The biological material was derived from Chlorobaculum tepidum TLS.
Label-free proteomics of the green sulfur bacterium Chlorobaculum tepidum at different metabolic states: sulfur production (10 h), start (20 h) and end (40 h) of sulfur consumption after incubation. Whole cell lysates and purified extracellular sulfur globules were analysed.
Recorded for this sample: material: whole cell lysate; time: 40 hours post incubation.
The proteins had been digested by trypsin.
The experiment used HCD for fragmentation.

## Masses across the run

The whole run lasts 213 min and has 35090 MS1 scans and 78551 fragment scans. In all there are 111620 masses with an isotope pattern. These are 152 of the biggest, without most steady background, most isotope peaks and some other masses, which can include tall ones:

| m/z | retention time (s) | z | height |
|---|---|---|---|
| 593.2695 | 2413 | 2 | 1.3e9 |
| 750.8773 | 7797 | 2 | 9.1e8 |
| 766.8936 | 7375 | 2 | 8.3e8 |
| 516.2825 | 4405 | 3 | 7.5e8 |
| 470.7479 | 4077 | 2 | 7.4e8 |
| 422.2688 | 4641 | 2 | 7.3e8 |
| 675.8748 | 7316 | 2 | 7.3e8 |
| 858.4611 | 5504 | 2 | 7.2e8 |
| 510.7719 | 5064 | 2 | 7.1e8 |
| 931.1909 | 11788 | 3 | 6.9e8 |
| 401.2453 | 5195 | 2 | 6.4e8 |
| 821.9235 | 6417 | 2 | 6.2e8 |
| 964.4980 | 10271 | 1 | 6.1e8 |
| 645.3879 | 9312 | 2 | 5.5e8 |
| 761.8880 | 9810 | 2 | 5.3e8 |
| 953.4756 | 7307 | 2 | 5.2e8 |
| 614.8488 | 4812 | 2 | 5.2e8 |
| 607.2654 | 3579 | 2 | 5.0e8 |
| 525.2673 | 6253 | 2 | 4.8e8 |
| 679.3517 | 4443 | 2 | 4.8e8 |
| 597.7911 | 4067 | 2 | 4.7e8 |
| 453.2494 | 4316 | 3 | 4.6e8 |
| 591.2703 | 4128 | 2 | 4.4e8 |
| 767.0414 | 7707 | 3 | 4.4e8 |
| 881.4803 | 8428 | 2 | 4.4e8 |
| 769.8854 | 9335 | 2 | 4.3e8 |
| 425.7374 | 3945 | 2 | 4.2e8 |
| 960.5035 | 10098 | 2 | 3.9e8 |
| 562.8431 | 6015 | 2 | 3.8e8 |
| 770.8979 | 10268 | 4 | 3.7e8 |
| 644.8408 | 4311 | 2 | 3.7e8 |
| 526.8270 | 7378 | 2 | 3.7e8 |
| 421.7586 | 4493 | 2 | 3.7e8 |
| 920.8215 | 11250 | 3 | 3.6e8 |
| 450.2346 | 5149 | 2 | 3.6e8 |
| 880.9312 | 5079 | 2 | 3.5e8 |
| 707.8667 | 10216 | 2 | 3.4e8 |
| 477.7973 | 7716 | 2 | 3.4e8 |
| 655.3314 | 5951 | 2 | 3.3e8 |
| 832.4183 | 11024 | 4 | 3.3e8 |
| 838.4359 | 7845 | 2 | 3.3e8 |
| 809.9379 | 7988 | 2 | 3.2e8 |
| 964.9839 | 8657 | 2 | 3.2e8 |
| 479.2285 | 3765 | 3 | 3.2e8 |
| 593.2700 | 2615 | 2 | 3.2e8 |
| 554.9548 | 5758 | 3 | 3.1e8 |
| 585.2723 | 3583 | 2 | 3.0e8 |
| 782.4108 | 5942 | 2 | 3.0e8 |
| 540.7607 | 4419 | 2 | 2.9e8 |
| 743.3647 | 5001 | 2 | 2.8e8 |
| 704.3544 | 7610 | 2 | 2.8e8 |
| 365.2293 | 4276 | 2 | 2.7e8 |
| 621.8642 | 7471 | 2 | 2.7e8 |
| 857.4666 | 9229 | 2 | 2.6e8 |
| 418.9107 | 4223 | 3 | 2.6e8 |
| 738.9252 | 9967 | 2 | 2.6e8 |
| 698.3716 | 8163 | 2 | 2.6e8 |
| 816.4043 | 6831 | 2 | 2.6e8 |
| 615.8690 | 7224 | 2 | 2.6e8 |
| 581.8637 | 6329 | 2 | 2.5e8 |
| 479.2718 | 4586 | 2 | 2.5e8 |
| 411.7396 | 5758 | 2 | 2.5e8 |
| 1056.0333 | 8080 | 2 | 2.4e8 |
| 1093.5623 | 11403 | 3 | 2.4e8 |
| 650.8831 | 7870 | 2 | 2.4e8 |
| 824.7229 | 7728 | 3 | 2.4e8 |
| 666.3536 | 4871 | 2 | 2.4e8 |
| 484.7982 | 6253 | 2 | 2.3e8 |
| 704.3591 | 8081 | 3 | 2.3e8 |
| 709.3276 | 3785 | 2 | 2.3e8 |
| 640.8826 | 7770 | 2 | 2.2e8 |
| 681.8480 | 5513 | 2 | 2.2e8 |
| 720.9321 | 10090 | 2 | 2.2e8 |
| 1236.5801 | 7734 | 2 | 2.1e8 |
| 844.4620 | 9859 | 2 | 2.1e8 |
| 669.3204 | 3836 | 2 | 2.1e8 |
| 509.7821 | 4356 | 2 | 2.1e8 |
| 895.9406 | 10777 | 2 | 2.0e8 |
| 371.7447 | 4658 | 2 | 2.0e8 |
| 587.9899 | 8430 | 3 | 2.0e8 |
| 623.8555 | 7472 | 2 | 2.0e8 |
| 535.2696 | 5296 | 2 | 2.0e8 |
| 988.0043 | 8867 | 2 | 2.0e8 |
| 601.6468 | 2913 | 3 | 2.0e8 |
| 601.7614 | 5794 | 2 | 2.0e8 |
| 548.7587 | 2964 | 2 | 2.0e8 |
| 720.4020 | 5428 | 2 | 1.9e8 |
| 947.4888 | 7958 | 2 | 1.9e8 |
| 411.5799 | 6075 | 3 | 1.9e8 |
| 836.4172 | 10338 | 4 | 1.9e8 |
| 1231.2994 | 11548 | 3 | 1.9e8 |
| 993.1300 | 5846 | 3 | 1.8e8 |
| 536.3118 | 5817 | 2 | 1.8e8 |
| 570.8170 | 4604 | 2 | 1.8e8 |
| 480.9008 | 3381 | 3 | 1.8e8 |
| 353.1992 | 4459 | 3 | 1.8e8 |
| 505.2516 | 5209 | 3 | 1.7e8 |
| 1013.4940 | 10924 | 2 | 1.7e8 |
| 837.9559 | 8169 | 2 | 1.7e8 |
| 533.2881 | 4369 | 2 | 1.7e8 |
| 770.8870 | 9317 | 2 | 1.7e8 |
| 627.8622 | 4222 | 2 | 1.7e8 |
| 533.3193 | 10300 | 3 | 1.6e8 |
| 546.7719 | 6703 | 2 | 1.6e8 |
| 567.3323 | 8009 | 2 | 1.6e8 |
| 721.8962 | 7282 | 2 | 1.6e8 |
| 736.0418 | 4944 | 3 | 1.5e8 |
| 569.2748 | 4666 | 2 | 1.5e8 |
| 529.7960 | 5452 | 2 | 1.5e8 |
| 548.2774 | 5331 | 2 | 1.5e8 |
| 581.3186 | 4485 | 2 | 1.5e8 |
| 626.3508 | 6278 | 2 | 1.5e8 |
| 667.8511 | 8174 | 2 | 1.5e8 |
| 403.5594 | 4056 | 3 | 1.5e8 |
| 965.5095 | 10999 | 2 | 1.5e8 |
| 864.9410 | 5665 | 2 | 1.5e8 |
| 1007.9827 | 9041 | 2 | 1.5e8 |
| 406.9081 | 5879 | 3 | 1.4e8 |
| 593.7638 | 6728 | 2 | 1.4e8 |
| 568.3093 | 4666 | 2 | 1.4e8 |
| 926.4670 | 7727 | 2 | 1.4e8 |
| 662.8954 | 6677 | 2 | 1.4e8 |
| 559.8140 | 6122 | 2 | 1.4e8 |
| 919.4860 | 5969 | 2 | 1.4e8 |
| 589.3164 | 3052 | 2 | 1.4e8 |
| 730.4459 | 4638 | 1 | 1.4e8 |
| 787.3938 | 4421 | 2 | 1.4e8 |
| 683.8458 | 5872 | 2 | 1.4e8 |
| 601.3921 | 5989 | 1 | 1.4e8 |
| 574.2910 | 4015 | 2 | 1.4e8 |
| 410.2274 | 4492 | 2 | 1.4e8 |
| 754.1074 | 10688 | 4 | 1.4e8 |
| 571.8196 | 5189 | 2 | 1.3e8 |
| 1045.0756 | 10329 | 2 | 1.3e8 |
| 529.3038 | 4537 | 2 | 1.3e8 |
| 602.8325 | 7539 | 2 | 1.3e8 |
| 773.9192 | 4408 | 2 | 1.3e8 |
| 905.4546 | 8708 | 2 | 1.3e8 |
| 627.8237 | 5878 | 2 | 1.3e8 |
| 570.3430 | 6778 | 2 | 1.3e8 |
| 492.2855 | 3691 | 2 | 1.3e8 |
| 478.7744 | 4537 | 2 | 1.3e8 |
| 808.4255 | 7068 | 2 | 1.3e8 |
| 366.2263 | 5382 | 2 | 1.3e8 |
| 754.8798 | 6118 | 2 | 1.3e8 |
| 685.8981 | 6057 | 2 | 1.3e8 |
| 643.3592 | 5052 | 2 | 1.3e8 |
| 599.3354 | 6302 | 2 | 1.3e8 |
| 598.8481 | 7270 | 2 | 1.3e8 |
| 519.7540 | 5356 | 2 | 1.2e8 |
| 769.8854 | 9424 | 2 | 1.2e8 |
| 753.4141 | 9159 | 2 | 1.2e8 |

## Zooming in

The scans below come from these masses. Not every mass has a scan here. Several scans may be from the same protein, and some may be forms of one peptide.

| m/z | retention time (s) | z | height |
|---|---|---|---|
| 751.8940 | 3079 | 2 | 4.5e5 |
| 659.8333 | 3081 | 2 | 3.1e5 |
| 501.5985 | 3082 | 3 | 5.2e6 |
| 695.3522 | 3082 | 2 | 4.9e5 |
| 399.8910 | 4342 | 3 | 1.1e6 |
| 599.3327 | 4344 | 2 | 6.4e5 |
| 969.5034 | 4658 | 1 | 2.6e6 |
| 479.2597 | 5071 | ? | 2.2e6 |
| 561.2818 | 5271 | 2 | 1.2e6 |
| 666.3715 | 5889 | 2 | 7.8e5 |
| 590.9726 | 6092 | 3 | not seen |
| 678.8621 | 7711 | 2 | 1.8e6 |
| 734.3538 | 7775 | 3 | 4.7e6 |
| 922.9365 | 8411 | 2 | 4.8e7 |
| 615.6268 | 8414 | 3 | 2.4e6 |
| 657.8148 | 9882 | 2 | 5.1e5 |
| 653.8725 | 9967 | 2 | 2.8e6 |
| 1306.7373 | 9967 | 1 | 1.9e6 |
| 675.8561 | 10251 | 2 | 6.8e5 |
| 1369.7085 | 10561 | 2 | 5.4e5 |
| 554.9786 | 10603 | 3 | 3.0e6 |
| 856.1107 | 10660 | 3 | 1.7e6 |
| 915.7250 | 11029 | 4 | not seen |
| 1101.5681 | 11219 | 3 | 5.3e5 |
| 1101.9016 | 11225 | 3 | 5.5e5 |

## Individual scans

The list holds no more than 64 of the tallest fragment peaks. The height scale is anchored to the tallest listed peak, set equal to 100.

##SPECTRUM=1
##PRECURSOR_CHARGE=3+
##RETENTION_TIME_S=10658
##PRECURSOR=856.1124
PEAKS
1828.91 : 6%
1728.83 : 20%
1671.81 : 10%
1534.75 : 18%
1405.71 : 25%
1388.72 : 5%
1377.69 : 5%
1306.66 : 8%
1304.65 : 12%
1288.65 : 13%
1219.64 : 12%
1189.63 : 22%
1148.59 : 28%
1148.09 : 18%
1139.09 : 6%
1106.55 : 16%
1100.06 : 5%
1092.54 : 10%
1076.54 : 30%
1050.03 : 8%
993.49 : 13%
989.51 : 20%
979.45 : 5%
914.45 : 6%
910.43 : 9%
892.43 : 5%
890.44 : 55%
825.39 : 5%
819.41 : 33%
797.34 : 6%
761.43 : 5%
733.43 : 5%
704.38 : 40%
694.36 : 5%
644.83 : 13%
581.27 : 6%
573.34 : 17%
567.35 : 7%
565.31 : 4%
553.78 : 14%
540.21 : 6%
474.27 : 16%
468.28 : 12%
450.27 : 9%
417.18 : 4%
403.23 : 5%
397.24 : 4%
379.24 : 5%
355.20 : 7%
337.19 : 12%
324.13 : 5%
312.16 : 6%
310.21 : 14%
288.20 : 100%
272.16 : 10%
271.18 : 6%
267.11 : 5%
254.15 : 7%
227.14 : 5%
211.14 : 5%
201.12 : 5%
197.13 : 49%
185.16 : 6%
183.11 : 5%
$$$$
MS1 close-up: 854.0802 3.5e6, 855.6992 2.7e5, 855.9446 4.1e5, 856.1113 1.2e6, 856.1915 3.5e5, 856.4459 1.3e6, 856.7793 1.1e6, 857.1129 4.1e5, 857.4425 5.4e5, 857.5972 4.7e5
Interpretation: SAIPVISAVGHETDLSVADMVADLR
Conf.: very high
Close rivals: nothing close
From: Exodeoxyribonuclease 7 large subunit (xseA, Q8KBF9)
Peak labels: y2 288.20, y3 403.23, y4 474.27, y5 573.34, y6 704.38, y7 819.41, y8 890.44, y9 989.51, y10 1076.54, y11 1189.63, y12 1304.65, y13 1405.71, y14 1534.75, y15 1671.81, y16 1728.83, y17^2 914.45, y19^2 993.49, y20^2 1050.03, y22^2 1148.09, b3 272.16, b5 468.28, y2-17 271.18, y13-18^2 694.36, y22-18^2 1139.09, b3-18 254.15, b5-18 450.27, int(IS-18) 183.11, int(PV) 197.13, int(IS) 201.12, int(IP) 211.14, int(HE) 267.11, int(IPV) 310.21, int(GHE) 324.13, int(PVIS) 397.24, int(VADM) 417.18, int(PVISAV) 567.35, y22^2 isotope 1148.59

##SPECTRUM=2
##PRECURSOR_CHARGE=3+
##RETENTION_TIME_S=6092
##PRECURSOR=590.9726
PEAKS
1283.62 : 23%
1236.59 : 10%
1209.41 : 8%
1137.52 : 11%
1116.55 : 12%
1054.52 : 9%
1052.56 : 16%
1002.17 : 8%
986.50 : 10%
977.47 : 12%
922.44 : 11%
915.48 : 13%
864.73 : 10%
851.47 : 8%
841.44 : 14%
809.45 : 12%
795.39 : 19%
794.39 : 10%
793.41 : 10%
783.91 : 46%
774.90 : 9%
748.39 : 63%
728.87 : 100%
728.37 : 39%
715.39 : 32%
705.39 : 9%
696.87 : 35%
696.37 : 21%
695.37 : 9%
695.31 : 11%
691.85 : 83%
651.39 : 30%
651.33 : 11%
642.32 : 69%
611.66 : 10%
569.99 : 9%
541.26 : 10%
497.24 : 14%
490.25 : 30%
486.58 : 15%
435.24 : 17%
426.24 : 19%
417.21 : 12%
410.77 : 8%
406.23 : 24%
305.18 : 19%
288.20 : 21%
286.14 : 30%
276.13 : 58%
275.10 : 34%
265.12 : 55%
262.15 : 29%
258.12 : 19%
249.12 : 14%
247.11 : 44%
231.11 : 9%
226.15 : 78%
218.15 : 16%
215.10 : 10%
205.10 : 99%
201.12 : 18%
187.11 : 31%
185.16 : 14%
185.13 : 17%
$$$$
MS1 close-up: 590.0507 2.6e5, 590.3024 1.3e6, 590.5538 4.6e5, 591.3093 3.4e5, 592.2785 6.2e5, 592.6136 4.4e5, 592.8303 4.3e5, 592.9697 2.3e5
Interpretation: GFALVTQDDRYVTSAK
Conf.: very high
Close rivals: nothing close
From: Exodeoxyribonuclease 7 large subunit (xseA, Q8KBF9)
Peak labels: y2 218.15, y3 305.18, y4 406.23, y9 1054.52, y11 1283.62, y11^2 642.32, y12^2 691.85, y13^2 748.39, y14^2 783.91, b2 205.10, b3 276.13, y2-17 201.12, y6-17 651.33, y14-18^2 774.90, b3-18 258.12

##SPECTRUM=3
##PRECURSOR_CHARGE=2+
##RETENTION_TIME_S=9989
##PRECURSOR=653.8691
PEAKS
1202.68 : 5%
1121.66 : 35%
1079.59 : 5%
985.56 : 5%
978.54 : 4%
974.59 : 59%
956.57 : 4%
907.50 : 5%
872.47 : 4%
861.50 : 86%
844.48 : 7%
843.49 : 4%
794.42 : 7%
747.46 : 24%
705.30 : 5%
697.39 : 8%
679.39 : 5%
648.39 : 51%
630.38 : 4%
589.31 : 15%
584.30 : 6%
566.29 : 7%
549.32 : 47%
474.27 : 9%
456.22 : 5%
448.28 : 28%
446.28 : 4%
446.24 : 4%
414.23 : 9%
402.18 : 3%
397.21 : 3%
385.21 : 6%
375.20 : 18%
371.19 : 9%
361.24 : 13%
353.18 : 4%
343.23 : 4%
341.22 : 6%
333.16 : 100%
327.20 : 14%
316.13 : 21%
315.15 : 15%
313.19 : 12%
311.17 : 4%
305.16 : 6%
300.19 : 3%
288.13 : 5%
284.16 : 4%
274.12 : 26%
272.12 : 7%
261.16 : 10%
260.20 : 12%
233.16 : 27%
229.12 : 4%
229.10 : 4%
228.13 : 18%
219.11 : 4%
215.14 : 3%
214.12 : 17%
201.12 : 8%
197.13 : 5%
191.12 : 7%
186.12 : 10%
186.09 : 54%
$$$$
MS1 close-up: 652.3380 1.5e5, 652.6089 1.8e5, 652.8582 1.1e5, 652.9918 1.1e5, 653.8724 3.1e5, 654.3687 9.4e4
Interpretation: NAFINVVTSTLK
Conf.: very high
Close rivals: nothing close
From: DNA-binding protein HU-beta (hupB, Q8KG10)
Peak labels: y2 260.20, y3 361.24, y4 448.28, y5 549.32, y6 648.39, y7 747.46, y8 861.50, y9 974.59, y10 1121.66, b2 186.09, b3 333.16, b4 446.24, y3-18 343.23, y6-18 630.38, y8-18 843.49, y8-17 844.48, y9-18 956.57, b3-18 315.15, b3-17 316.13, a3 305.16, int(NV-28) 186.12, int(AF-28) 191.12, int(TL-18) 197.13, int(VT) 201.12, int(NV) 214.12, int(TL) 215.14, int(AF) 219.11, int(IN) 228.13, int(FI-28) 233.16, int(FI) 261.16, int(VVT) 300.19, int(NVV) 313.19, int(INV) 327.20, int(FIN) 375.20, int(NVVT) 414.23, int(FINV) 474.27

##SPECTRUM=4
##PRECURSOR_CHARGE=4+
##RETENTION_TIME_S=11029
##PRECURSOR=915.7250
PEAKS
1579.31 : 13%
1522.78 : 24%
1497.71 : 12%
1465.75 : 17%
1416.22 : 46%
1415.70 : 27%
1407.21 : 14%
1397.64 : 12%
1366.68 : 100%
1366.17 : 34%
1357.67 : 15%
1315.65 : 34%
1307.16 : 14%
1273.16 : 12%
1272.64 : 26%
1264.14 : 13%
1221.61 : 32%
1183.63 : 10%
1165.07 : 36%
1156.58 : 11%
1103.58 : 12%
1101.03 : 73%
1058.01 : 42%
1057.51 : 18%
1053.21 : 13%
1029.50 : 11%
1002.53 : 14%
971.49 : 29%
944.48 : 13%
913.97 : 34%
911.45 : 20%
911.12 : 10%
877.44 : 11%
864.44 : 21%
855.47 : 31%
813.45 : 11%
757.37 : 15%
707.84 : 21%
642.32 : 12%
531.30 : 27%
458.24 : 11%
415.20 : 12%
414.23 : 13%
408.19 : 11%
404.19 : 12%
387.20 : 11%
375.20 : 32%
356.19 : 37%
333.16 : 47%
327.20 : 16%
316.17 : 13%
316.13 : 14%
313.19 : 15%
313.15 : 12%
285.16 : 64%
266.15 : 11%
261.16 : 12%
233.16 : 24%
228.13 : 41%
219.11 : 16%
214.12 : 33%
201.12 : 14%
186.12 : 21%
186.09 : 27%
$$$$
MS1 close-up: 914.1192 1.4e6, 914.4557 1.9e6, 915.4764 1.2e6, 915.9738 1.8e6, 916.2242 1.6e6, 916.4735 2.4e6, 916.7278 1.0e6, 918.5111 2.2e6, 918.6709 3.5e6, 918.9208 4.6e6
Interpretation: AVNAFINVVTSTLKSGDDVTLVGFGTFTTGDRAER as its M+1 isotope
Conf.: high
Close rivals: AVNAFIN[+0.9840]VVTSTLKSGDDVTLVGFGTFTTGDRAER (very low)
The 1 Da shift has two readings: isotope or deamidation.
From: DNA-binding protein HU-beta (hupB, Q8KG10)
Peak labels for the leading candidate: y3 375.20, y4 531.30, y4^2 266.15, y13^2 707.84, y14^2 757.37, y16^2 864.44, y17^2 913.97, y18^2 971.49, y20^2 1057.51, y21^2 1101.03, y22^2 1165.07, y23^2 1221.61, y25^2 1315.65, y25^3 877.44, y26^2 1366.17, y26^3 911.12, b3 285.16, b4 356.19, y13-17 1397.64, int(NA) 186.09, int(VN-28) 186.12, int(VT) 201.12, int(VN) 214.12, int(AF) 219.11, int(IN) 228.13, int(FI-28) 233.16, int(FI) 261.16, int(NVV) 313.19, int(INV) 327.20, int(NAF) 333.16, int(NVVT) 414.23, y26^3 isotope 911.45, y20^2 isotope 1058.01, y26^2 isotope 1366.68

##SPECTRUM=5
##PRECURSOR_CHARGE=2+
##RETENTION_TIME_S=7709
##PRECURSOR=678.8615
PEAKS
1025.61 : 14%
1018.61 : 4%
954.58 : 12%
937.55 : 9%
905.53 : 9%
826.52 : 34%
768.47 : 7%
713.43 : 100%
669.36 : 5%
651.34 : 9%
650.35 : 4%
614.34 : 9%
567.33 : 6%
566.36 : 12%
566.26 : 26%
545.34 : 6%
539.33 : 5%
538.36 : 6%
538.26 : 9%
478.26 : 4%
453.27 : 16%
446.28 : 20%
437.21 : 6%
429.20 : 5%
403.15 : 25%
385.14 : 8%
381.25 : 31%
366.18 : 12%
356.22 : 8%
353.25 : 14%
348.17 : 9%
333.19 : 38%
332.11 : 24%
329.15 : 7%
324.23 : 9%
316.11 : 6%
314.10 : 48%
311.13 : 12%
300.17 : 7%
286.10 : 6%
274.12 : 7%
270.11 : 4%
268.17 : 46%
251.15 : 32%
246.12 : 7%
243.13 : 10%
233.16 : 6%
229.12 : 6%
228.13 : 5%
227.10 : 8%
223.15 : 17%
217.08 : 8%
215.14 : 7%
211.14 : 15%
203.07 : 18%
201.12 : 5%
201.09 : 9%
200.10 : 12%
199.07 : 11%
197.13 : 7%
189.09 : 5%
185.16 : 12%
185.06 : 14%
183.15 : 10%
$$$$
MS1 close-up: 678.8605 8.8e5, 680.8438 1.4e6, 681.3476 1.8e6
Interpretation: DSEAQIPAVIWK
Conf.: very high
Close rivals: nothing close
From: Exodeoxyribonuclease 7 large subunit (xseA, Q8KBF9)
Peak labels: y2 333.19, y3 446.28, y4 545.34, y6 713.43, y7 826.52, y8 954.58, y9 1025.61, b2 203.07, b3 332.11, b4 403.15, y8-17 937.55, b2-18 185.06, b3-18 314.10, b4-18 385.14, int(IP-28) 183.15, int(SE-28) 189.09, int(SE-18) 199.07, int(AQ) 200.10, int(EA) 201.09, int(IP) 211.14, int(SE) 217.08, int(PAV) 268.17, int(IW) 300.17, int(EAQ-18) 311.13, int(EAQ) 329.15, int(IPAV) 381.25, int(PAVIW) 567.33

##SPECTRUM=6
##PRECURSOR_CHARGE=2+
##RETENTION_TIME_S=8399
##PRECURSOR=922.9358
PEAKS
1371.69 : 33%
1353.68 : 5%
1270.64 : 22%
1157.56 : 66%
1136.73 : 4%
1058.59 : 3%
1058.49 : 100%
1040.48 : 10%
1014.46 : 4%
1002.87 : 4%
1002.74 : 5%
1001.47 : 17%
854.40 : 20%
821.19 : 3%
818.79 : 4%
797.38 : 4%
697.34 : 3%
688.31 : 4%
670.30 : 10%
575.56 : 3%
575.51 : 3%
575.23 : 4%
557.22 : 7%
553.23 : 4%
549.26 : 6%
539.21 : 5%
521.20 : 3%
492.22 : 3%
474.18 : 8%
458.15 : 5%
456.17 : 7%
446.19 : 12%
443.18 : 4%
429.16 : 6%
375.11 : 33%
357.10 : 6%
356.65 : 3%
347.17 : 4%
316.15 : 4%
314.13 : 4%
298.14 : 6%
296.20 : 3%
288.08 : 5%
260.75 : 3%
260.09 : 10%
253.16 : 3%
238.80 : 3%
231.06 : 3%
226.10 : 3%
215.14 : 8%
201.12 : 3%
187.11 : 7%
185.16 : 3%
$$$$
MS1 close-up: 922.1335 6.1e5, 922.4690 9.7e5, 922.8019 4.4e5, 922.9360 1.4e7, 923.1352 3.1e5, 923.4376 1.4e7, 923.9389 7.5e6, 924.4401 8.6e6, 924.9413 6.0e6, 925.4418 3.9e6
Interpretation: SGDDVTLVGFGTFTTGDR
Conf.: very high
Close rivals: nothing close
From: DNA-binding protein HU-beta (hupB, Q8KG10)
Peak labels: y3 347.17, y5 549.26, y7 797.38, y8 854.40, y9 1001.47, y10 1058.49, y11 1157.56, y12 1270.64, y13 1371.69, b3 260.09, b4 375.11, b5 474.18, b6 575.23, b7 688.31, y10-18 1040.48, y13-18 1353.68, b4-18 357.10, b5-18 456.17, b6-18 557.22, b7-18 670.30, a5 446.19, int(VT) 201.12, int(TL) 215.14, int(DD) 231.06, int(GDD) 288.08, int(DVT-18) 298.14, int(DVT) 316.15

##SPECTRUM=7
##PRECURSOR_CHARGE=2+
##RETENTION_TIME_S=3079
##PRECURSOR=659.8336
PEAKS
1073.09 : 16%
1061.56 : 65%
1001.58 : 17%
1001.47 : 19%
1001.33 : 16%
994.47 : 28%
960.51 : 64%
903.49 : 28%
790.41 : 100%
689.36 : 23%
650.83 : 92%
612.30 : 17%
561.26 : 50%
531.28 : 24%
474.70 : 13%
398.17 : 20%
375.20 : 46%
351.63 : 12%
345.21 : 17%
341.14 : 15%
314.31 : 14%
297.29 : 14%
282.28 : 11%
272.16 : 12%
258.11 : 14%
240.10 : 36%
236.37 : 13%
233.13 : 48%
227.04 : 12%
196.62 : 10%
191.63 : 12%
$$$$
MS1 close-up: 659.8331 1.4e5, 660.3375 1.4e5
Interpretation: EQTGLTKADAER
Conf.: very high
Close rivals: nothing close
From: DNA-binding protein HU-beta (hupB, Q8KG10)
Peak labels: y3 375.20, y5 561.26, y6 689.36, y7 790.41, y8 903.49, y9 960.51, y10 1061.56, y10^2 531.28, b2 258.11, b2-18 240.10, b3-18 341.14, b4-18 398.17, b6-18 612.30, parent-18^2 650.83, int(TGL) 272.16

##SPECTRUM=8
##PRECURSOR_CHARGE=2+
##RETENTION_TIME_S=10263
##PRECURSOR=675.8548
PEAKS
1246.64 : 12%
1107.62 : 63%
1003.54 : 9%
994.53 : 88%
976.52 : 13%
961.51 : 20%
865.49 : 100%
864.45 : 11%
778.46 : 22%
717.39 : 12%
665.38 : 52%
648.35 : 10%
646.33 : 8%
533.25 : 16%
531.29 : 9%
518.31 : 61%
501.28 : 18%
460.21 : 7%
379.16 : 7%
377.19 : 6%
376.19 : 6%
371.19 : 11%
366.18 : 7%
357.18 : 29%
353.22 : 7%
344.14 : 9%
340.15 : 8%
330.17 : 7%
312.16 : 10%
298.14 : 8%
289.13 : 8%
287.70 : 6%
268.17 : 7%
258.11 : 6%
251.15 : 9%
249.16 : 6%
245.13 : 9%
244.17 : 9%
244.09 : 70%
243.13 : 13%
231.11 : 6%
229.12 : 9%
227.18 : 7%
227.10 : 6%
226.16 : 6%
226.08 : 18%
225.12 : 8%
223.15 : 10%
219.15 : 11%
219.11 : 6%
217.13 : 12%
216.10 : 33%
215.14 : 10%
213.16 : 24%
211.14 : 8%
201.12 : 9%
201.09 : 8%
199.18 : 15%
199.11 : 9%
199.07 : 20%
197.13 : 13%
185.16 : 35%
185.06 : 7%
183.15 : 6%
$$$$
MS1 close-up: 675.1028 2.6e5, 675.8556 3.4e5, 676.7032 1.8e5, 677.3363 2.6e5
Interpretation: NELESLFPFVR
Conf.: very high
Close rivals: nothing close
From: Exodeoxyribonuclease 7 large subunit (xseA, Q8KBF9)
Peak labels: y4 518.31, y5 665.38, y6 778.46, y7 865.49, y8 994.53, y9 1107.62, b2 244.09, b3 357.18, y4-17 501.28, y5-17 648.35, y8-18 976.52, b2-18 226.08, b3-17 340.15, a2 216.10, int(SL) 201.12, int(EL-28) 215.14, int(FP-28) 217.13, int(EL-18) 225.12, int(EL) 243.13, int(FP) 245.13, int(LES-18) 312.16, int(LES) 330.17
Looks chimeric with: FM[+15.9949]LHYNFPPFSVGEIGR (3+, m/z 676.34): y5 531.29, y7 717.39, y8 864.45, y9 961.51

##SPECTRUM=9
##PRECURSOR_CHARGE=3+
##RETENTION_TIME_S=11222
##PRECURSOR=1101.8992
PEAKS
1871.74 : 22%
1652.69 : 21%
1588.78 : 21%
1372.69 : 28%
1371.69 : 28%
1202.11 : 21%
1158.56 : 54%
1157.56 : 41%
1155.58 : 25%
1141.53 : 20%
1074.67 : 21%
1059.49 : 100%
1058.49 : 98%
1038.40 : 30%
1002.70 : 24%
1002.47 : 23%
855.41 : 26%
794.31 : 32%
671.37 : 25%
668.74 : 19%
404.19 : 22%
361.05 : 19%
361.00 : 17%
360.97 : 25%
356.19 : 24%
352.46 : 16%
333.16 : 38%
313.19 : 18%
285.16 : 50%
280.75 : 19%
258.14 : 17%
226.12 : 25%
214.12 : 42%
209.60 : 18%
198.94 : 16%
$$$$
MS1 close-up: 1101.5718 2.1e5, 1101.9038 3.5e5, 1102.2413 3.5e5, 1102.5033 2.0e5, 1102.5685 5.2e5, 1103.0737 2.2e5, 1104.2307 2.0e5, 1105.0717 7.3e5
Interpretation: no reliable match

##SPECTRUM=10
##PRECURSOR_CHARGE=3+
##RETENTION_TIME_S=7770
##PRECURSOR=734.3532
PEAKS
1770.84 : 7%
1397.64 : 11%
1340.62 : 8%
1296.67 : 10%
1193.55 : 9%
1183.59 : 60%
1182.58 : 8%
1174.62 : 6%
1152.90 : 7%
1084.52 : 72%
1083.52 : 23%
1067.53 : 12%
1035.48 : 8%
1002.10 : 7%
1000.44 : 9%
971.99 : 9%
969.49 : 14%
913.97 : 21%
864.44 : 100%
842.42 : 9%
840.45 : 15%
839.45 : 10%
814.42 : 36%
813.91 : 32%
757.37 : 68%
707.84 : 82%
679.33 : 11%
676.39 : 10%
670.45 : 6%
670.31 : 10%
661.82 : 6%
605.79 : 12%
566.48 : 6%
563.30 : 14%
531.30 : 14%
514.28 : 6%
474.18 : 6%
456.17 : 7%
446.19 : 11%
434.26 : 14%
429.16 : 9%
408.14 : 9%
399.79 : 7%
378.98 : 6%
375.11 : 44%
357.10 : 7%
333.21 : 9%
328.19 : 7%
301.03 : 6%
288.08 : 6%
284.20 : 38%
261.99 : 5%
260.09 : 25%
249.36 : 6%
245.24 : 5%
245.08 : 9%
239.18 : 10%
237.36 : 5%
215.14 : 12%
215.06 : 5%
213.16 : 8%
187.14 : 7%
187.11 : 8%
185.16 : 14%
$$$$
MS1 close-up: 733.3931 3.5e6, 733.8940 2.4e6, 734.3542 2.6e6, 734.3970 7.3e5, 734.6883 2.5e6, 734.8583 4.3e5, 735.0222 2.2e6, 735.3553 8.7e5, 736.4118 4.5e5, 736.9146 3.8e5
Against scan 6, the neutral mass is about 356.18 Da heavier. The peaks in common include that scan's b3, b4 and b5.
Interpretation: SGDDVTLVGFGTFTTGDRAER
Conf.: very high
Close rivals: nothing close
From: DNA-binding protein HU-beta (hupB, Q8KG10)
Peak labels: y4 531.30, y11^2 605.79, y12^2 679.33, y13^2 707.84, y14^2 757.37, y15^2 813.91, y16^2 864.44, y17^2 913.97, b3 260.09, b4 375.11, b5 474.18, y4-17 514.28, y9-17 1035.48, y11-17 1193.55, y12-17 1340.62, b4-18 357.10, b5-18 456.17, b7-18 670.31, a5 446.19, int(LV-28) 185.16, int(TL-28) 187.14, int(LV) 213.16, int(TL) 215.14, int(GDD) 288.08, y15^2 isotope 814.42
Looks chimeric with: GIIVDEYLETSVK (2+, m/z 733.39): b3 284.20, y3 333.21, y4 434.26, y5 563.30, y6 676.39, y7 839.45, y9 1083.52, y10 1182.58

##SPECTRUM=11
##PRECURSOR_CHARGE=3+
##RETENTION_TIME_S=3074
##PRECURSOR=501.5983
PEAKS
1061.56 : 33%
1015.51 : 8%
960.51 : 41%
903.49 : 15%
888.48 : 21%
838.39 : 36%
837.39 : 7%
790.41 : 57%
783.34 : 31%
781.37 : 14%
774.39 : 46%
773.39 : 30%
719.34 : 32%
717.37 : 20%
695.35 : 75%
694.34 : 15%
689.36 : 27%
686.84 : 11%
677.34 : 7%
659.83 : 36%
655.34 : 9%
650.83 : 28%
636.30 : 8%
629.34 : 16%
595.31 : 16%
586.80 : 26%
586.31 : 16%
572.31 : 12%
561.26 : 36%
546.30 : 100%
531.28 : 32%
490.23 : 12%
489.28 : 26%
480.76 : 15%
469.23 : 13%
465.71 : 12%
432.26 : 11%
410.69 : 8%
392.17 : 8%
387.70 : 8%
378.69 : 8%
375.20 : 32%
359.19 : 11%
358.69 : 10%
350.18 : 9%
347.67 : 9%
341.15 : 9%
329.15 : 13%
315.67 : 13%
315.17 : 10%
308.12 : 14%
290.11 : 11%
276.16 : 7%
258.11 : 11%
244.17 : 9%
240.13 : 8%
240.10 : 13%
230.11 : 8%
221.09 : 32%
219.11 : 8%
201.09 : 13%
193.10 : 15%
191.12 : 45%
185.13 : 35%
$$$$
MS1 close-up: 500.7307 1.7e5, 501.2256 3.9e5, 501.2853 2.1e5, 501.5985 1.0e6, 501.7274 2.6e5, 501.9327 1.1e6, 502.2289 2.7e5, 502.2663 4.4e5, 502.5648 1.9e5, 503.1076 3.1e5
Against scan 7, the neutral mass is about 184.12 Da heavier. The two peak together, so the shorter may have broken off the longer in the ion source. Shared peaks include that scan's y3, y5, y6, y7, y8, y9, y10 and y10^2.
Interpretation: IAEQTGLTKADAER
Conf.: very high
Close rivals: nothing close
From: DNA-binding protein HU-beta (hupB, Q8KG10)
Peak labels: y3 375.20, y4 490.23, y5 561.26, y6 689.36, y7 790.41, y8 903.49, y9 960.51, y9^2 480.76, y10 1061.56, y10^2 531.28, y11^2 595.31, y12^2 659.83, y13^2 695.35, b2 185.13, y11-18^2 586.31, y11-17^2 586.80, y12-18^2 650.83, y13-17^2 686.84, int(AE) 201.09, int(QT) 230.11, int(EQ-18) 240.10, int(EQ) 258.11, int(AEQ) 329.15

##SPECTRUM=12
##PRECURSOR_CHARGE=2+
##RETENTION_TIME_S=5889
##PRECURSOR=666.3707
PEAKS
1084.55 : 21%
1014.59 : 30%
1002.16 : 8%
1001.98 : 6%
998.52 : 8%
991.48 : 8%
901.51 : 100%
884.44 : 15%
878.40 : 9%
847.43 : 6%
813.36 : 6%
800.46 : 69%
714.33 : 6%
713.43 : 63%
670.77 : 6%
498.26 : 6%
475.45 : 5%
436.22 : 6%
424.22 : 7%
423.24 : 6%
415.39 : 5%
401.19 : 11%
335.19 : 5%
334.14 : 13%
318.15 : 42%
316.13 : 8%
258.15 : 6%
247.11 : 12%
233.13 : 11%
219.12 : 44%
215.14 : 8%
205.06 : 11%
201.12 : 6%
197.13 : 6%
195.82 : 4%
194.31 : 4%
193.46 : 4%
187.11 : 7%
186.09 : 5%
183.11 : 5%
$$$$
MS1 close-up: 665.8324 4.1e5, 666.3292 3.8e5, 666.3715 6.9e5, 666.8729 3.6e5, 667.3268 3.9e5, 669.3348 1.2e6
Interpretation: IGM[+15.9949]ITSPTGAVIR
Conf.: high
Close rivals: nothing close
From: Exodeoxyribonuclease 7 large subunit (xseA, Q8KBF9)
Peak labels: y7 713.43, y8 800.46, y9 901.51, y10 1014.59, b3 318.15, int(IT-18) 197.13, int(GM[+15.9949]) 205.06, int(IT) 215.14
Looks chimeric with: M[+15.9949]VSLGIDTYSTK (2+, m/z 665.83): b2 247.11, b3 334.14, y3 335.19, y6 714.33, y8 884.44, y10 1084.55

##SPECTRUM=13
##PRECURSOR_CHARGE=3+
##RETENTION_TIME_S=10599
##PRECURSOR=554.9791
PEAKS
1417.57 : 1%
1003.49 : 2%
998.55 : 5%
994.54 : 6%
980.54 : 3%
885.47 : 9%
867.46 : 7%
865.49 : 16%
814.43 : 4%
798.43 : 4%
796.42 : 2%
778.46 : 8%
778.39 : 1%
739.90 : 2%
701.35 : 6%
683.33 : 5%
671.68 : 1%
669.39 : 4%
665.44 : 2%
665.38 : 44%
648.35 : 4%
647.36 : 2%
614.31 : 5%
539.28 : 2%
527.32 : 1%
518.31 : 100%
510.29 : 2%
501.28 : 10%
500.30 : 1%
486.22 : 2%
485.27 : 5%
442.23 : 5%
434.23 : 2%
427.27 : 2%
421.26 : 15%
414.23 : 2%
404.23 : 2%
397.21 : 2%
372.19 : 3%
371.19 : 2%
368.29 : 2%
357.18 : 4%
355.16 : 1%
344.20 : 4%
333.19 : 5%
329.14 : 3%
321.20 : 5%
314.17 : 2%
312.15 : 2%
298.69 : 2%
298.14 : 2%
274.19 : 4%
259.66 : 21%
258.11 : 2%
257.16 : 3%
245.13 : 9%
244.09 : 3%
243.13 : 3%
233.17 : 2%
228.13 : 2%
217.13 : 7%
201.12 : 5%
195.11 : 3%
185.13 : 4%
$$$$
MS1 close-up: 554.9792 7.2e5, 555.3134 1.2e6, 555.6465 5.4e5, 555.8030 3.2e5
Compared with scan 8, the neutral mass is about 312.22 Da heavier. Recurring here: scan 8's y4, y5, y6, y7 and y8. Shifted by that mass: scan 8's b3 to 669.39 (b6 here).
Interpretation: AIKNELESLFPFVR
Conf.: very high
Close rivals: nothing close
From: Exodeoxyribonuclease 7 large subunit (xseA, Q8KBF9)
Peak labels: y2 274.19, y3 421.26, y4 518.31, y4^2 259.66, y5 665.38, y5^2 333.19, y6 778.46, y7 865.49, y8 994.54, y12^2 739.90, b2 185.13, b4 427.27, b6 669.39, b7 798.43, b8 885.47, b9 998.55, y2-17 257.16, y3-17 404.23, y4-18 500.30, y4-17 501.28, y5-17 648.35, b5-17 539.28, b8-18 867.46, b8-18^2 434.23, b9-18 980.54, int(SL) 201.12, int(FP-28) 217.13, int(EL) 243.13, int(NE) 244.09, int(FP) 245.13, int(PFV) 344.20, int(NEL) 357.18, int(KNE) 372.19, int(IKNE) 485.27, int(NELE) 486.22

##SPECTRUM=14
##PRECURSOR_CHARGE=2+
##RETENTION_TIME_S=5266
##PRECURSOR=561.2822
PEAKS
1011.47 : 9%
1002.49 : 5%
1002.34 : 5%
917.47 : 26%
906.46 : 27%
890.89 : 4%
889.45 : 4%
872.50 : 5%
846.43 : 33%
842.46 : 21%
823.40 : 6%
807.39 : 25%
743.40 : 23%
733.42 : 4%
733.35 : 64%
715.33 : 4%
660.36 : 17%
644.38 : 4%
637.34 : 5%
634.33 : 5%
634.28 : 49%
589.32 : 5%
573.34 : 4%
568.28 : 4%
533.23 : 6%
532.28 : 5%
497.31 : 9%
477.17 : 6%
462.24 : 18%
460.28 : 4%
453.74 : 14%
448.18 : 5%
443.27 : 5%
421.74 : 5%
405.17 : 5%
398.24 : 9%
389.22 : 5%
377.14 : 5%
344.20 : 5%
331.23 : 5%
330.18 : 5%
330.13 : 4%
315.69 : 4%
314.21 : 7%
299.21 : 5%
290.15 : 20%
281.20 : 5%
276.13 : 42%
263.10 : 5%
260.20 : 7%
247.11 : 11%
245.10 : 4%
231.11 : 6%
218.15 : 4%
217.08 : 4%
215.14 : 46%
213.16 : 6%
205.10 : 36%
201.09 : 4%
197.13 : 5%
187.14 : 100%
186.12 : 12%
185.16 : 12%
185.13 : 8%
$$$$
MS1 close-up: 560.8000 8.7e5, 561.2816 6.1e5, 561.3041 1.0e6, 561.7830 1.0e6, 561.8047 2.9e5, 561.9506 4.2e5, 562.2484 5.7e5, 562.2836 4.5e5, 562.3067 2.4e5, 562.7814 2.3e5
Compared with scan 2, the neutral mass is about 649.35 Da lighter. Shared peaks include scan 2's b2 and b3. Shifted by that mass: that scan's y9 to 405.17 (y3 here), y11 to 634.28 (y5 here).
Interpretation: GFALVTQDDR
Conf.: very high
Close rivals: nothing close
From: Exodeoxyribonuclease 7 large subunit (xseA, Q8KBF9)
Peak labels: y2 290.15, y3 405.17, y4 533.23, y5 634.28, y6 733.35, y7 846.43, y8 917.47, b2 205.10, b3 276.13, b4 389.22
Looks chimeric with: TLVM[+15.9949]AEEALK (2+, m/z 560.80): b2 215.14, y2 260.20, b3 314.21, y3 331.23, y4 460.28, b5 532.28, y5 589.32, y6 660.36, y7 807.39, y8 906.46

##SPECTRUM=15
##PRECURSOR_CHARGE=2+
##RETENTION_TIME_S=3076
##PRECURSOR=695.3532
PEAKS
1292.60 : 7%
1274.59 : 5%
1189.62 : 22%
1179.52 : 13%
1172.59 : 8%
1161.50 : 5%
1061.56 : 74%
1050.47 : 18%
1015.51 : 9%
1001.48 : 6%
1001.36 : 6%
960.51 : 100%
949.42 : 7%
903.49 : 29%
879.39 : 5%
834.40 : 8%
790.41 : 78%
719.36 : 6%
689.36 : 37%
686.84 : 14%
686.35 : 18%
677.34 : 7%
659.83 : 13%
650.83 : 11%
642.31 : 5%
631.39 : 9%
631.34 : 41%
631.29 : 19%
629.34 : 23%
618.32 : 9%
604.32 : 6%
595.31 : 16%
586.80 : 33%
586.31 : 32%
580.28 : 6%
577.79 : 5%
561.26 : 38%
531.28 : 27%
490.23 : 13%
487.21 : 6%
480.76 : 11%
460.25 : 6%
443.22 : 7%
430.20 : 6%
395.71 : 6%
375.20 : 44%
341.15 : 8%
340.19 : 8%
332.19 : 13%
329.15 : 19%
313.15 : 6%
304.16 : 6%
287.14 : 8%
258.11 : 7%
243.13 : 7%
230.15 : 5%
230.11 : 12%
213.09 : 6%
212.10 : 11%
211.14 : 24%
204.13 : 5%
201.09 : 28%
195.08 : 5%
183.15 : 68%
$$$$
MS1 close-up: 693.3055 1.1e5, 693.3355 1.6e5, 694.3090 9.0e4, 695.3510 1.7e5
Against scan 7, this peptide measures about 71.04 Da heavier. The two peak together, so the shorter may have broken off the longer in the ion source. Recurring here: scan 7's y3, y5, y6, y7, y8, y9, y10 and y10^2. Shifted by that mass: that scan's b2 to 329.15 (b3 here).
Interpretation: AEQTGLTKADAER
Conf.: very high
Close rivals: nothing close
From: DNA-binding protein HU-beta (hupB, Q8KG10)
Peak labels: y2 304.16, y3 375.20, y4 490.23, y5 561.26, y6 689.36, y7 790.41, y7^2 395.71, y8 903.49, y9 960.51, y9^2 480.76, y10 1061.56, y10^2 531.28, y11 1189.62, y11^2 595.31, y12^2 659.83, b2 201.09, b3 329.15, b4 430.20, b5 487.21, b10 1015.51, y2-17 287.14, y11-17 1172.59, y11-18^2 586.31, y11-17^2 586.80, y12-18^2 650.83, parent-18^2 686.35, parent-17^2 686.84, int(QT-18) 212.10, int(QT) 230.11, int(TK) 230.15, int(EQ) 258.11

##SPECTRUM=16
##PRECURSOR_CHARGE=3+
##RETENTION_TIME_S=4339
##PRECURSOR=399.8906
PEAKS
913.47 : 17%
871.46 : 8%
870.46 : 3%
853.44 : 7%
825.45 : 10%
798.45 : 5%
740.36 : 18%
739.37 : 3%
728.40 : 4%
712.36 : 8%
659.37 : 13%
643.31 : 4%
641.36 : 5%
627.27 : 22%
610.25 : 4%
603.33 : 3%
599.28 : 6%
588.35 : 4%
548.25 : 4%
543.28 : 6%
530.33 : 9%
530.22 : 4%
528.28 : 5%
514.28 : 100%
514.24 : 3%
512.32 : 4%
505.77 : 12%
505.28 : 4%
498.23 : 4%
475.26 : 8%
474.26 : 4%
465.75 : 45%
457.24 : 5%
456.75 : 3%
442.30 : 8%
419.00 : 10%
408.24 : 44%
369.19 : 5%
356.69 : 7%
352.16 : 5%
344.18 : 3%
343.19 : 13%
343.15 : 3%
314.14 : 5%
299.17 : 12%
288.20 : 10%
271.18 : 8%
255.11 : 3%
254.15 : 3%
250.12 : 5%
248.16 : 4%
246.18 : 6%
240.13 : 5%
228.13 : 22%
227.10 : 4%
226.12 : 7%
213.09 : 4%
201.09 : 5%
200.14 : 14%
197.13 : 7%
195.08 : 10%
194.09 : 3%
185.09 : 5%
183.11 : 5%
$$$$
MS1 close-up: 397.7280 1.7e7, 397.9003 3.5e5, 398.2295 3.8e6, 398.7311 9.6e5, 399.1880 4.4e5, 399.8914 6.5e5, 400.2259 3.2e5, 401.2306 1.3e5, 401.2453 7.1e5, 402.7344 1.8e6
Interpretation: AVPDREELLR
Conf.: very high
Close rivals: nothing close
From: Exodeoxyribonuclease 7 large subunit (xseA, Q8KBF9)
Peak labels: y2 288.20, y4 530.33, y5 659.37, y6^2 408.24, y7^2 465.75, y8^2 514.28, y8^3 343.19, y2-17 271.18, y4-18 512.32, y5-18 641.36, y6-17 798.45, y7-17 913.47, y7-18^2 456.75, y7-17^2 457.24, y8-18^2 505.28, y8-17^2 505.77, int(PD-28) 185.09, int(VP) 197.13, int(PD) 213.09, int(PDR) 369.19, int(PDRE) 498.23, int(REEL) 528.28, int(DREE) 530.22, int(PDREE) 627.27, int(PDREEL) 740.36

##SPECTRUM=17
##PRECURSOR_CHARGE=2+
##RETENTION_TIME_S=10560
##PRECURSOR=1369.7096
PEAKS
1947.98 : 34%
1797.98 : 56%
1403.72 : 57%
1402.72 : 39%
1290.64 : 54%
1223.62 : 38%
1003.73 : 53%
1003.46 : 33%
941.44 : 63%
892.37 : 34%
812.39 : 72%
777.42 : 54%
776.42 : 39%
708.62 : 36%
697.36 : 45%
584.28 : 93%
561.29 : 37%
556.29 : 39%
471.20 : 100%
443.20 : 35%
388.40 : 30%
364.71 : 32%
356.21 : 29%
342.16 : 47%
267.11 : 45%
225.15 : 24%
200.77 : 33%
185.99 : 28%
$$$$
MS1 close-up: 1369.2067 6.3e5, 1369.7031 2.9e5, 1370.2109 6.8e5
Interpretation: unknown

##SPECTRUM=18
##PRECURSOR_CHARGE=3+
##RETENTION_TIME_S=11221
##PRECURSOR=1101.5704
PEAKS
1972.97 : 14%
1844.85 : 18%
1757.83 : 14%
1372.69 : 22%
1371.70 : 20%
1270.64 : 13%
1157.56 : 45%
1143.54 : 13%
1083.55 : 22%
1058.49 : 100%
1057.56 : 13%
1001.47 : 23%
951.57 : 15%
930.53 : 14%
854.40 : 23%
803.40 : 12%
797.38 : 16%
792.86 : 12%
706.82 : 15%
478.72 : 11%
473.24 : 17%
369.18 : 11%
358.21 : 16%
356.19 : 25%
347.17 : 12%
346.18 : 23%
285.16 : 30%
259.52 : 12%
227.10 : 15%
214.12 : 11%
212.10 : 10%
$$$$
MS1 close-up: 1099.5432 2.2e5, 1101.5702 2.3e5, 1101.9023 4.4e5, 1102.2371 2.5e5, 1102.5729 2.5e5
Relative to scan 6, this peptide measures about 1457.83 Da heavier. Recurring here: scan 6's y3, y7, y8, y9, y10, y11, y12 and y13.
Interpretation: AVNAFINVVTSTLKSGDDVTLVGFGTFTTGDR
Conf.: high
Close rivals: nothing close
From: DNA-binding protein HU-beta (hupB, Q8KG10)
Peak labels: y3 347.17, y7 797.38, y8 854.40, y9 1001.47, y10 1058.49, y11 1157.56, y12 1270.64, y13 1371.70, y17 1757.83, y19 1972.97, b3 285.16, b4 356.19, int(VN) 214.12, y13 isotope 1372.69

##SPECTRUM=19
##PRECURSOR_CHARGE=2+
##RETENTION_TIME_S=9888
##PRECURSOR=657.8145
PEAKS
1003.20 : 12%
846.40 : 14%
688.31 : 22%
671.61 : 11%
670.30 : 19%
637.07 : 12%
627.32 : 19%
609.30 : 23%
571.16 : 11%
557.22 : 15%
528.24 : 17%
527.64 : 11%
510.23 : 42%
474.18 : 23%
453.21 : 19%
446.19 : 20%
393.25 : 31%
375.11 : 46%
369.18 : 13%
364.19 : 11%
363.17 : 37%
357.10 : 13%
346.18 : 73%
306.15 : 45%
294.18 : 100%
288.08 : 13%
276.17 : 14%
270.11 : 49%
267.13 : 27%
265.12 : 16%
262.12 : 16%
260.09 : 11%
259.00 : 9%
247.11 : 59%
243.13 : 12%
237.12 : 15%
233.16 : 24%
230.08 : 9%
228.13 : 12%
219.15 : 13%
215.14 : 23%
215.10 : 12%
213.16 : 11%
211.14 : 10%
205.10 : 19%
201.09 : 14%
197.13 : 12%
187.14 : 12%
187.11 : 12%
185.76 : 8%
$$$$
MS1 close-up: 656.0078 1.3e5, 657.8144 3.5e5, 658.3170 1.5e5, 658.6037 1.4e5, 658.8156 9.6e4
Against scan 6, this peptide measures about 530.24 Da lighter. The peaks in common include that scan's b3, b4, b5 and b7. Moved by the same mass: scan 6's y7 to 267.13 (y2 here), y10 to 528.24 (y5 here), y11 to 627.32 (y6 here).
Interpretation: SGDDVTLVGFGTF
Conf.: very high
Close rivals: nothing close
From: DNA-binding protein HU-beta (hupB, Q8KG10)
Peak labels: y2 267.13, y5 528.24, y6 627.32, b3 260.09, b4 375.11, b5 474.18, b7 688.31, y3-18 306.15, y4-18 453.21, y5-18 510.23, y6-18 609.30, b4-18 357.10, b6-18 557.22, b7-18 670.30, a5 446.19, int(GFG) 262.12, int(GDD) 288.08, int(GFGT) 363.17

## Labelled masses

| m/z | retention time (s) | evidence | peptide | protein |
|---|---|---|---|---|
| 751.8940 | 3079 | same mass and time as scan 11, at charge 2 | IAEQTGLTKADAER | hupB |
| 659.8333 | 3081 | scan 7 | EQTGLTKADAER | hupB |
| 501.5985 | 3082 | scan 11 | IAEQTGLTKADAER | hupB |
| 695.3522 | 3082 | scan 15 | AEQTGLTKADAER | hupB |
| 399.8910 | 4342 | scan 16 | AVPDREELLR | xseA |
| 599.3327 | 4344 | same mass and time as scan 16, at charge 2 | AVPDREELLR | xseA |
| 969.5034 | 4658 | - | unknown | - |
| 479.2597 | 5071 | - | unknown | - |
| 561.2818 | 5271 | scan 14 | GFALVTQDDR | xseA |
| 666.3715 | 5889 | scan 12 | IGM[+15.9949]ITSPTGAVIR | xseA |
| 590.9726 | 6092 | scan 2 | GFALVTQDDRYVTSAK | xseA |
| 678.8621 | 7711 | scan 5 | DSEAQIPAVIWK | xseA |
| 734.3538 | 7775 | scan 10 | SGDDVTLVGFGTFTTGDRAER | hupB |
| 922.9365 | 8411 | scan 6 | SGDDVTLVGFGTFTTGDR | hupB |
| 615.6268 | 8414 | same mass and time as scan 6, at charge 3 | SGDDVTLVGFGTFTTGDR | hupB |
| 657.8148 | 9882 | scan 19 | SGDDVTLVGFGTF | hupB |
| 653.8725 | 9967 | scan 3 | NAFINVVTSTLK | hupB |
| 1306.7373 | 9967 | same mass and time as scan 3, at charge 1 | NAFINVVTSTLK | hupB |
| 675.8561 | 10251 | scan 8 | NELESLFPFVR | xseA |
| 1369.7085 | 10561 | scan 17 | unknown | - |
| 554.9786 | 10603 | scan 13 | AIKNELESLFPFVR | xseA |
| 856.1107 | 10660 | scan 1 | SAIPVISAVGHETDLSVADMVADLR | xseA |
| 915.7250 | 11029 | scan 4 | AVNAFINVVTSTLKSGDDVTLVGFGTFTTGDRAER as its M+1 isotope | hupB |
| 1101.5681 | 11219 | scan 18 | AVNAFINVVTSTLKSGDDVTLVGFGTFTTGDR | hupB |
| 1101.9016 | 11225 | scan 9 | unknown | - |

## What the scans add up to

- Scans 1, 2, 5, 8, 12, 13, 14 and 16: 8 peptides of Exodeoxyribonuclease 7 large subunit (xseA, Q8KBF9). These scans cover residues 14-27, 49-60, 138-150, 228-252, 263-272 and 360-375 of its 398 residues.
- Scans 3, 4, 6, 7, 10, 11, 15, 18 and 19: 9 peptides of DNA-binding protein HU-beta (hupB, Q8KG10). These scans cover residues 10-58 of its 91 residues.